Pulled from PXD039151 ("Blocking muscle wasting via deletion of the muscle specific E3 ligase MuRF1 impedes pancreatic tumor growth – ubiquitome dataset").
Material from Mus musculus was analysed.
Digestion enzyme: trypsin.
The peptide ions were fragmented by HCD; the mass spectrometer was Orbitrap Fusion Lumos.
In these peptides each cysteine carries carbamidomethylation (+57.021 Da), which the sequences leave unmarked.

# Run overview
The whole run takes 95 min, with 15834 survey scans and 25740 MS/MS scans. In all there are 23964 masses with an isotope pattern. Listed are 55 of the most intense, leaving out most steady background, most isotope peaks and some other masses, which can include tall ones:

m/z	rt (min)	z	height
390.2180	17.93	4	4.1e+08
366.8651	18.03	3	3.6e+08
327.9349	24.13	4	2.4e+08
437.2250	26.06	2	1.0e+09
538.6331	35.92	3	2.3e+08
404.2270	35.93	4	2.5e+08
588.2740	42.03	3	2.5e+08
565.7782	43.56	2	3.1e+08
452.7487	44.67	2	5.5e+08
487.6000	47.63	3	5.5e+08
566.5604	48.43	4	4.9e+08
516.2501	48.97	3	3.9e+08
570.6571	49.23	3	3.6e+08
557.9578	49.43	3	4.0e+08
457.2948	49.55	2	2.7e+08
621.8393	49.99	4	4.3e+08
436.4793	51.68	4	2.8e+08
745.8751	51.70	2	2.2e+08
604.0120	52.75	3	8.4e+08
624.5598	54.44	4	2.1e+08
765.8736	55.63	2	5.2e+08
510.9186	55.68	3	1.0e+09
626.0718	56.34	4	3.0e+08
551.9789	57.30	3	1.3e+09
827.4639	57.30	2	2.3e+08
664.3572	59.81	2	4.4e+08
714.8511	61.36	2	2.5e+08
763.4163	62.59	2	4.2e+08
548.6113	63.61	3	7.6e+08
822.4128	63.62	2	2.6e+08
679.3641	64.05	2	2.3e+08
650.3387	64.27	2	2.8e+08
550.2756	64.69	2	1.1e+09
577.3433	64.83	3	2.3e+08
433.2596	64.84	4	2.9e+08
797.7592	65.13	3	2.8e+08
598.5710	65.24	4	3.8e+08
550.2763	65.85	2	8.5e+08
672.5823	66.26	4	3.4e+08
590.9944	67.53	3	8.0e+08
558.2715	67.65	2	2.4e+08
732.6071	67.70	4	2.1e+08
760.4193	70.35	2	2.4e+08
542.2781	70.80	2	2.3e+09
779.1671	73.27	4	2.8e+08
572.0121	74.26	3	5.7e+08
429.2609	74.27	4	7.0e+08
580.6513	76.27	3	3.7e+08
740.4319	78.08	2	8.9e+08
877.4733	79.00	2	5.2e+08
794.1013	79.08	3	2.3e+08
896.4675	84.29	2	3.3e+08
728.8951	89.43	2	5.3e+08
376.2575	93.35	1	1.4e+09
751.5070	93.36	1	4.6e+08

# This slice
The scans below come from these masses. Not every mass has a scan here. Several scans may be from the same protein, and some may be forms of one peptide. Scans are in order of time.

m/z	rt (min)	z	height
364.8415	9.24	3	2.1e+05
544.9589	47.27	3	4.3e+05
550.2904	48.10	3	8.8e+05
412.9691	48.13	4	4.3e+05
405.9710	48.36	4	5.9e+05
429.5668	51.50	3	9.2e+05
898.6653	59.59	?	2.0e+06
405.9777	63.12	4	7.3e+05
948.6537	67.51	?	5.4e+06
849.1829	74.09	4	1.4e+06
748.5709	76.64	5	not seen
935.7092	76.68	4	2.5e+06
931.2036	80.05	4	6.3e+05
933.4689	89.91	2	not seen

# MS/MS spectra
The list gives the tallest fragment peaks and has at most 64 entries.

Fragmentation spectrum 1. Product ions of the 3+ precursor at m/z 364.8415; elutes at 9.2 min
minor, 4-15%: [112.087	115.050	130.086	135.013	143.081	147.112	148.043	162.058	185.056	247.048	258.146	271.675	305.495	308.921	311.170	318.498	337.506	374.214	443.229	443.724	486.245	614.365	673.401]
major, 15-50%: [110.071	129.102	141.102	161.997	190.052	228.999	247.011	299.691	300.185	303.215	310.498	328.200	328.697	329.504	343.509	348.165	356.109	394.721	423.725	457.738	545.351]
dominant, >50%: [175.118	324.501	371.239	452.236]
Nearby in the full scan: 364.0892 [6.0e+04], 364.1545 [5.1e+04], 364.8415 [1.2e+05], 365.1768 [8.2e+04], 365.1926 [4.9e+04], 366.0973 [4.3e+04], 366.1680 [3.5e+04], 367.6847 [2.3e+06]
Putative IDs:
#1 [Acetyl]-M[Oxidation]DDQK[GG]KR [probable, 95%]
Labelled peaks: y1 at 175.118 | y2 at 303.215 | y3 at 545.351 | y4 at 673.401 | y5(2+) at 394.721 | y6(2+) at 452.236 | b1 at 190.052 | y4-NH3(2+) at 328.697 | y6-H2O(2+) at 443.229 | y6-NH3(2+) at 443.724 | b3-CH4SO at 356.109 | a1 at 162.058 | p-CH4SO(3+) at 343.509 | Imm-R-NH3 at 112.087

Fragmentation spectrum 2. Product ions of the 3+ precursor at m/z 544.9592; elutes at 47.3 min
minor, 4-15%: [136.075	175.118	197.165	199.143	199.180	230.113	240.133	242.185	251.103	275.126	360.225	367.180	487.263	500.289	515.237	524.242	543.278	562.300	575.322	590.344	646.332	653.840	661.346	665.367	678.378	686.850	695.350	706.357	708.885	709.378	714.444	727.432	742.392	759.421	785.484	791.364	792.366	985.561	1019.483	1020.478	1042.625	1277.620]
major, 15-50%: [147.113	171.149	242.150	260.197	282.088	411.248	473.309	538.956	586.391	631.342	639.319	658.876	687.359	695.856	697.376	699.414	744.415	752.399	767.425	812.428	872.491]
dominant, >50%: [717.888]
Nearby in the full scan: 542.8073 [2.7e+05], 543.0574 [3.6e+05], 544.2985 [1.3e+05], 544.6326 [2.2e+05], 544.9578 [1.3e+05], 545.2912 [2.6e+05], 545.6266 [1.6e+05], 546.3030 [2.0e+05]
Putative IDs:
#1 NW[Oxidation]HHGLSAQILNVK [favoured, 70%]
#2 anything else [outside chance, 30%]
Labelled peaks: y1 at 147.113 | y3 at 360.225 | y4 at 473.309 | y5 at 586.391 | y6 at 714.444 | y7 at 785.484 | y10 at 1042.625 | y11(2+) at 590.344 | y12(2+) at 658.876 | b9(2+) at 524.242 | b9-H2O(2+) at 515.237 | p-H2O(3+) at 538.956

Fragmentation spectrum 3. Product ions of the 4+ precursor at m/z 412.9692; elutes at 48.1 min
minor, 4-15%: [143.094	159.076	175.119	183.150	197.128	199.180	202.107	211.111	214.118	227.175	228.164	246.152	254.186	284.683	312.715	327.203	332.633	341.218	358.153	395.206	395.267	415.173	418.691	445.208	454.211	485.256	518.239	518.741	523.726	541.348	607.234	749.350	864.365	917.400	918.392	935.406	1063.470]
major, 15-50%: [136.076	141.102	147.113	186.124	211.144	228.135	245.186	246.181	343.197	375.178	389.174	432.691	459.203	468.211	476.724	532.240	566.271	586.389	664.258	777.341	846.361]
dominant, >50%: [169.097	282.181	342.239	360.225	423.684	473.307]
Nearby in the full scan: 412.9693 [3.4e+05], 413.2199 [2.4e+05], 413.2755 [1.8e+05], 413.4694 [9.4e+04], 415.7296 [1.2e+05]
Putative IDs:
#1 NW[Dioxidation]HHGLSAQILNVK [probable, 85%]
#2 anything else [outside chance, 15%]
Labelled peaks: y1 at 147.113 | y2 at 246.181 | y3 at 360.225 | y4 at 473.307 | y5 at 586.389 | b4 at 607.234 | b5 at 664.258 | b5(2+) at 332.633 | b6 at 777.341 | b6(2+) at 389.174 | b7 at 864.365 | b7(2+) at 432.691 | b8 at 935.406 | b8(2+) at 468.211 | b9 at 1063.470 | b9(2+) at 532.240 | y3-NH3 at 343.197 | b7-H2O at 846.361 | b7-H2O(2+) at 423.684 | b8-H2O at 917.400 | b8-NH3 at 918.392 | b8-H2O(2+) at 459.203 | b9-NH3(2+) at 523.726 | a6 at 749.350 | SA internal at 159.076 | NV-CO internal at 186.124 | IL-CO internal at 199.180 | NV internal at 214.118 | IL internal at 227.175 | LN internal at 228.135 | LNV internal at 327.203 | ILN internal at 341.218 | HGLS internal at 395.206

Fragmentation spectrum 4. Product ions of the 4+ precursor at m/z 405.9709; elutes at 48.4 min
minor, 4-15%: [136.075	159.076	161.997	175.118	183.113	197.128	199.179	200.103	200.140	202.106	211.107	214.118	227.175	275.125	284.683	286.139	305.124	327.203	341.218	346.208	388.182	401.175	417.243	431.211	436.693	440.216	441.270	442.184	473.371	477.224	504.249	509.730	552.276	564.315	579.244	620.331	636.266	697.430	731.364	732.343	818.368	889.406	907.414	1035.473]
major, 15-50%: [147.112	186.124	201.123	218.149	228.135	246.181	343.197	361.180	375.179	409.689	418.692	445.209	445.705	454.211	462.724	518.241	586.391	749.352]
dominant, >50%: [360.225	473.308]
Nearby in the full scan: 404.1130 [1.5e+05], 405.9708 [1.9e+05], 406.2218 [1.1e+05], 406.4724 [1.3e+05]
Relative to scan 3, the neutral mass is about 27.99 Da lighter. Recurring here: scan 3's y1, y2, y3, y4 and y5. Shifted by that mass, divided by the ion's charge: that scan's b4 to 579.244, b5 to 636.266, b6 to 749.352, b6(2+) to 375.179, b7(2+) to 418.692.
Putative IDs:
#1 NW[Trp->Kynurenin]HHGLSAQILNVK [probable, 85%]
#2 anything else [outside chance, 15%]
Labelled peaks: y1 at 147.112 | y2 at 246.181 | y3 at 360.225 | y4 at 473.308 | y5 at 586.391 | b2 at 305.124 | b3 at 442.184 | b4 at 579.244 | b5 at 636.266 | b6 at 749.352 | b6(2+) at 375.179 | b7(2+) at 418.692 | b8 at 907.414 | b8(2+) at 454.211 | b9 at 1035.473 | b9(2+) at 518.241 | y3-NH3 at 343.197 | y6-NH3 at 697.430 | b7-H2O at 818.368 | b7-H2O(2+) at 409.689 | b8-H2O at 889.406 | b8-H2O(2+) at 445.209 | b9-NH3(2+) at 509.730 | SA internal at 159.076 | LS-H2O internal at 183.113 | NV-CO internal at 186.124 | IL-CO internal at 199.179 | AQ internal at 200.103 | LN-CO internal at 200.140 | LS internal at 201.123 | NV internal at 214.118 | IL internal at 227.175 | LN internal at 228.135 | HH internal at 275.125 | LNV internal at 327.203 | ILN internal at 341.218

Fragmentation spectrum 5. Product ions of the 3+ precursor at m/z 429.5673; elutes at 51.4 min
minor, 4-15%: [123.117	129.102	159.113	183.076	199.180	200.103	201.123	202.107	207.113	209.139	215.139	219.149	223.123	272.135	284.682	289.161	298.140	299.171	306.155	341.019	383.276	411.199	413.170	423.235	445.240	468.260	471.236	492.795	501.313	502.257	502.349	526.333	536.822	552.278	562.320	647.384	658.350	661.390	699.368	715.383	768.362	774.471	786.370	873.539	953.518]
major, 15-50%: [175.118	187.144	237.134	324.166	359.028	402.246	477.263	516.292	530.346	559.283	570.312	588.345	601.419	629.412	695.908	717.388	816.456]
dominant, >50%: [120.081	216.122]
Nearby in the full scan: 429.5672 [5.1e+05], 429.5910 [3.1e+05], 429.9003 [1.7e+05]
Putative IDs:
#1 FSVHVESVLNR [secure, 99%]
Labelled peaks: y1 at 175.118 | y2 at 289.161 | y3 at 402.246 | y4 at 501.313 | y5 at 588.345 | y6 at 717.388 | y7 at 816.456 | y8 at 953.518 | y8(2+) at 477.263 | b4 at 471.236 | b5 at 570.312 | b7 at 786.370 | y2-NH3 at 272.135 | y6-H2O at 699.368 | y8-H2O(2+) at 468.260 | b7-H2O at 768.362 | a2 at 207.113 | SVH-H2O internal at 306.155 | SVH internal at 324.166 | SVHV internal at 423.235 | Imm-F at 120.081
Probable co-eluting peptide: TIAQVLVHLHR (3+, m/z 429.60): b2 at 215.139 | y4 at 562.320 | y5 at 661.390 | y6 at 774.471 | y7 at 873.539

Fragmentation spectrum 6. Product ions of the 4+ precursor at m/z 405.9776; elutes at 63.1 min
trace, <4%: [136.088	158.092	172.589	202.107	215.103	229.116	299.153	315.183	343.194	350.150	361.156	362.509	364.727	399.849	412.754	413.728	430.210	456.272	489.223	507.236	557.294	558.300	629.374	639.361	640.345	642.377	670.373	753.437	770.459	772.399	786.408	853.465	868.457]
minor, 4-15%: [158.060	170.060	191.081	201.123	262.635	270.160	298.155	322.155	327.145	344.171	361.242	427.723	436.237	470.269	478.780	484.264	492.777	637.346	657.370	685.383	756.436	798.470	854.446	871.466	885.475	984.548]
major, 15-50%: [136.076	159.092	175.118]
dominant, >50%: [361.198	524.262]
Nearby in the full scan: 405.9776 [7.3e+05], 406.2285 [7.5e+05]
Putative IDs:
#1 WKDKVVDLLYWR [secure, 99%]
Labelled peaks: y1 at 175.118 | y2 at 361.198 | y3 at 524.262 | y3(2+) at 262.635 | y4 at 637.346 | b2 at 315.183 | b2(2+) at 158.092 | b3 at 430.210 | b4 at 558.300 | b5 at 657.370 | b6 at 756.436 | b7 at 871.466 | b7(2+) at 436.237 | b8 at 984.548 | b8(2+) at 492.777 | y2-NH3 at 344.171 | y2-NH3(2+) at 172.589 | y3-NH3 at 507.236 | b2-NH3 at 298.155 | b5-H2O at 639.361 | b5-NH3 at 640.345 | b7-H2O at 853.465 | b7-NH3 at 854.446 | b7-NH3(2+) at 427.723 | b8-NH3(2+) at 484.264 | a5 at 629.374 | VD internal at 215.103 | YW-CO internal at 322.155 | YW internal at 350.150 | Imm-Y at 136.076 | Imm-W at 159.092

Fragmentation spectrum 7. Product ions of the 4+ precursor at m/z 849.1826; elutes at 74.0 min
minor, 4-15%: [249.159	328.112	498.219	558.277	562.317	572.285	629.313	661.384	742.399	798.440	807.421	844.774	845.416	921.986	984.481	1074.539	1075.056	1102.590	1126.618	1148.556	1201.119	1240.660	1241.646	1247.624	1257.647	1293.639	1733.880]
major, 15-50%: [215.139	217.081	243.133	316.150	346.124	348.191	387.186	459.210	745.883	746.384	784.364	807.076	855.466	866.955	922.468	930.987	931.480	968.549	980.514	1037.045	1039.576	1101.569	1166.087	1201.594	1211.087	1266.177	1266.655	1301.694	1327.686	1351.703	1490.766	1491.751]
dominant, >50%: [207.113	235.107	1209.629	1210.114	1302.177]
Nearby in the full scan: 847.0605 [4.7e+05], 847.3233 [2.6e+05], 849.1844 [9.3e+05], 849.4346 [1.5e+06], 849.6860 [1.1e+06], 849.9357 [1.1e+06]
Putative IDs:
#1 AYLESEVAISEELVQK[GG]YSNSALGHVNSTIK [secure, 99%]
Labelled peaks: y5 at 562.317 | y6 at 661.384 | y7 at 798.440 | y8 at 855.466 | y9 at 968.549 | y10 at 1039.576 | y11 at 1126.618 | y12 at 1240.660 | y13 at 1327.686 | y14 at 1490.766 | y14(2+) at 745.883 | y15(2+) at 866.955 | y16(2+) at 930.987 | y17(2+) at 980.514 | y18(2+) at 1037.045 | y19(2+) at 1101.569 | y20(2+) at 1166.087 | y21(2+) at 1209.629 | y22(2+) at 1266.177 | y23(2+) at 1301.694 | b2 at 235.107 | b3 at 348.191 | y16-H2O(2+) at 921.986 | y16-NH3(2+) at 922.468 | y21-NH3(2+) at 1201.119 | y22-NH3(2+) at 1257.647 | b8-H2O at 845.416 | a2 at 207.113 | TI internal at 215.139 | ES internal at 217.081 | LE internal at 243.133 | SEV internal at 316.150 | ESE-H2O internal at 328.112 | ESE internal at 346.124 | SEVA internal at 387.186 | LESE internal at 459.210 | y14(2+) iso1 at 746.384

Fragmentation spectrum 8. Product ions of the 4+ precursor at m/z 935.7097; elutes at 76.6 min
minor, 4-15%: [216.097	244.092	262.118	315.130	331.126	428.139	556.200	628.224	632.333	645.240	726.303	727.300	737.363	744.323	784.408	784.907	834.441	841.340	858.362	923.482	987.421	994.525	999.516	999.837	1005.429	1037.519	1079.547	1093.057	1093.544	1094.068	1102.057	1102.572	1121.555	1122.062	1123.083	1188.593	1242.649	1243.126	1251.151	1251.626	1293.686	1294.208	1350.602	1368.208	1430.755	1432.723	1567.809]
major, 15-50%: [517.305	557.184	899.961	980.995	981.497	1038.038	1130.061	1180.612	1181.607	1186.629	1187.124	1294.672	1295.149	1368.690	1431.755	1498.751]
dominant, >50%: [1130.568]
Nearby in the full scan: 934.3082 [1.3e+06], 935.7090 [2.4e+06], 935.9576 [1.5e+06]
Putative IDs: no peptide assigned

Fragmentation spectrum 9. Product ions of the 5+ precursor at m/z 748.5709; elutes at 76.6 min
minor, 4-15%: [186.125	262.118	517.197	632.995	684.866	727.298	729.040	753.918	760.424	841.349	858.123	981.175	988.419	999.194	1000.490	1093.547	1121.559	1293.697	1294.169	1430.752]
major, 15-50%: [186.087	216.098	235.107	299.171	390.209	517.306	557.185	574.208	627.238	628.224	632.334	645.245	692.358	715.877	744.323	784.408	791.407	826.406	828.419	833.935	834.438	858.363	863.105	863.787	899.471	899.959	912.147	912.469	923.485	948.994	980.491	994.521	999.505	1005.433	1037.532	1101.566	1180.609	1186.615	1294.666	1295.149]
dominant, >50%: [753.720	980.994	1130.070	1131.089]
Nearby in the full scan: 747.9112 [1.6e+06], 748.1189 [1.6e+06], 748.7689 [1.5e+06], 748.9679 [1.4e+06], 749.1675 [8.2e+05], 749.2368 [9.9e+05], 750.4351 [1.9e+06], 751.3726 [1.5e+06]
Putative IDs:
#1 QDSNEAVGGFFSQIGQLYMVHHLWAYKDLQTR [secure, 99%]
Labelled peaks: y4 at 517.306 | y5 at 632.334 | y6 at 760.424 | y7 at 923.485 | y8 at 994.521 | y9 at 1180.609 | y10 at 1293.697 | y11 at 1430.752 | y11(2+) at 715.877 | y12(2+) at 784.408 | y13(2+) at 833.935 | y14(2+) at 899.471 | y15(2+) at 980.994 | y16(2+) at 1037.532 | y17(2+) at 1101.566 | y18(2+) at 1130.070 | y18(3+) at 753.720 | y19(2+) at 1186.615 | y19(3+) at 791.407 | y21(2+) at 1294.169 | y21(3+) at 863.105 | y22(3+) at 912.147 | b5 at 574.208 | b6 at 645.245 | b7 at 744.323 | b9 at 858.363 | b10 at 1005.433 | y18-NH3(2+) at 1121.559 | b5-NH3 at 557.185 | b6-H2O at 627.238 | b6-NH3 at 628.224 | b7-NH3 at 727.298 | b9-NH3 at 841.349 | b10-NH3 at 988.419 | a2 at 216.098 | GQ internal at 186.087 | FS internal at 235.107 | GGF internal at 262.118 | QIG internal at 299.171 | y13(2+) iso1 at 834.438 | y21(2+) iso1 at 1294.666

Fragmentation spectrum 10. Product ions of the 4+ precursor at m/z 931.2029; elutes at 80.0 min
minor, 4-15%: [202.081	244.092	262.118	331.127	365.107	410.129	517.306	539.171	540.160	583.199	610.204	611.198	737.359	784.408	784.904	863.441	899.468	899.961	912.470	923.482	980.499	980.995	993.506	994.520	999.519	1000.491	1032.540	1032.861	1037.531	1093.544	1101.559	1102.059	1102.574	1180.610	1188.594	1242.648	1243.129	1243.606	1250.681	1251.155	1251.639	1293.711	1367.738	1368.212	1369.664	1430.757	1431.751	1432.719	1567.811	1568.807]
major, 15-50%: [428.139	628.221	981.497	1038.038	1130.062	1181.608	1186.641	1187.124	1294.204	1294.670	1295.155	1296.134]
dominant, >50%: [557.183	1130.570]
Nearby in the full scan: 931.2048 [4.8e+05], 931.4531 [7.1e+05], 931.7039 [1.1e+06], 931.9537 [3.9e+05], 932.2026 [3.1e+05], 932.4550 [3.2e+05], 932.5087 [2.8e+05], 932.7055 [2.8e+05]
Against scan 9, the neutral mass is about 17.04 Da lighter. Shared peaks include that scan's y11, y12(2+), y14(2+), y15(2+), y16(2+), y17(2+), y18(2+) and y19(2+). Moved by the same mass: scan 9's b5 to 557.183, b6 to 628.221.
Putative IDs:
#1 [Gln->pyro-Glu]-QDSNEAVGGFFSQIGQLYMVHHLWAYKDLQTR [secure, 99%]
Labelled peaks: y4 at 517.306 | y7 at 923.482 | y8 at 994.520 | y9 at 1180.610 | y10 at 1293.711 | y11 at 1430.757 | y12 at 1567.811 | y12(2+) at 784.408 | y14(2+) at 899.468 | y15(2+) at 980.995 | y16(2+) at 1037.531 | y17(2+) at 1101.559 | y18(2+) at 1130.062 | y19(2+) at 1186.641 | b4 at 428.139 | b5 at 557.183 | b6 at 628.221 | y23-NH3(2+) at 1432.719 | b4-H2O at 410.129 | b5-H2O at 539.171 | b5-NH3 at 540.160 | b6-H2O at 610.204 | b6-NH3 at 611.198 | GGF internal at 262.118 | SNE internal at 331.127 | y12(2+) iso1 at 784.904 | y15(2+) iso1 at 981.497 | y16(2+) iso1 at 1038.038 | y17(2+) iso1 at 1102.059 | y18(2+) iso1 at 1130.570 | y9 iso1 at 1181.608 | y11 iso1 at 1431.751 | y12 iso1 at 1568.807

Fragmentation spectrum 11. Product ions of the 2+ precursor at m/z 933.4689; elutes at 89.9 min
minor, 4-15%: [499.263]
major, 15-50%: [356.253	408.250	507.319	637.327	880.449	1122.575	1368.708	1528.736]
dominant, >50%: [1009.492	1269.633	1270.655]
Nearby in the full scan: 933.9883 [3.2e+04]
Putative IDs: no reliable match

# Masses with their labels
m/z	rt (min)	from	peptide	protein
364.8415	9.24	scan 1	[Acetyl]-M[Oxidation]DDQK[GG]KR	Rtn4
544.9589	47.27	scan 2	NW[Oxidation]HHGLSAQILNVK (uncertain)	Ldb3, if the peptide is right
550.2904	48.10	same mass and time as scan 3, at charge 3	NW[Dioxidation]HHGLSAQILNVK	Ldb3
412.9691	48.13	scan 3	NW[Dioxidation]HHGLSAQILNVK	Ldb3
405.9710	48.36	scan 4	NW[Trp->Kynurenin]HHGLSAQILNVK	Ldb3
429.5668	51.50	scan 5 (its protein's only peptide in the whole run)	FSVHVESVLNR	Phka1 (rests on one peptide)
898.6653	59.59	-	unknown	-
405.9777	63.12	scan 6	WKDKVVDLLYWR	Rtn4
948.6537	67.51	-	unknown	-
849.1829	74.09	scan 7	AYLESEVAISEELVQK[GG]YSNSALGHVNSTIK	Rtn4 (or a close relative)
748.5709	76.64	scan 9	QDSNEAVGGFFSQIGQLYMVHHLWAYKDLQTR	Nipsnap2
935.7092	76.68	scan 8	unknown	-
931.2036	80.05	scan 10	[Gln->pyro-Glu]-QDSNEAVGGFFSQIGQLYMVHHLWAYKDLQTR	Nipsnap2
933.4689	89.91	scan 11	unknown	-

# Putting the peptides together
- Scans 1, 6 and 7: 3 peptides of Isoform C of Reticulon-4 (Rtn4, Q99P72-1). These scans cover residues 1-19 and 82-111 of its 199 residues. 1 of the peptides could also come from a close relative.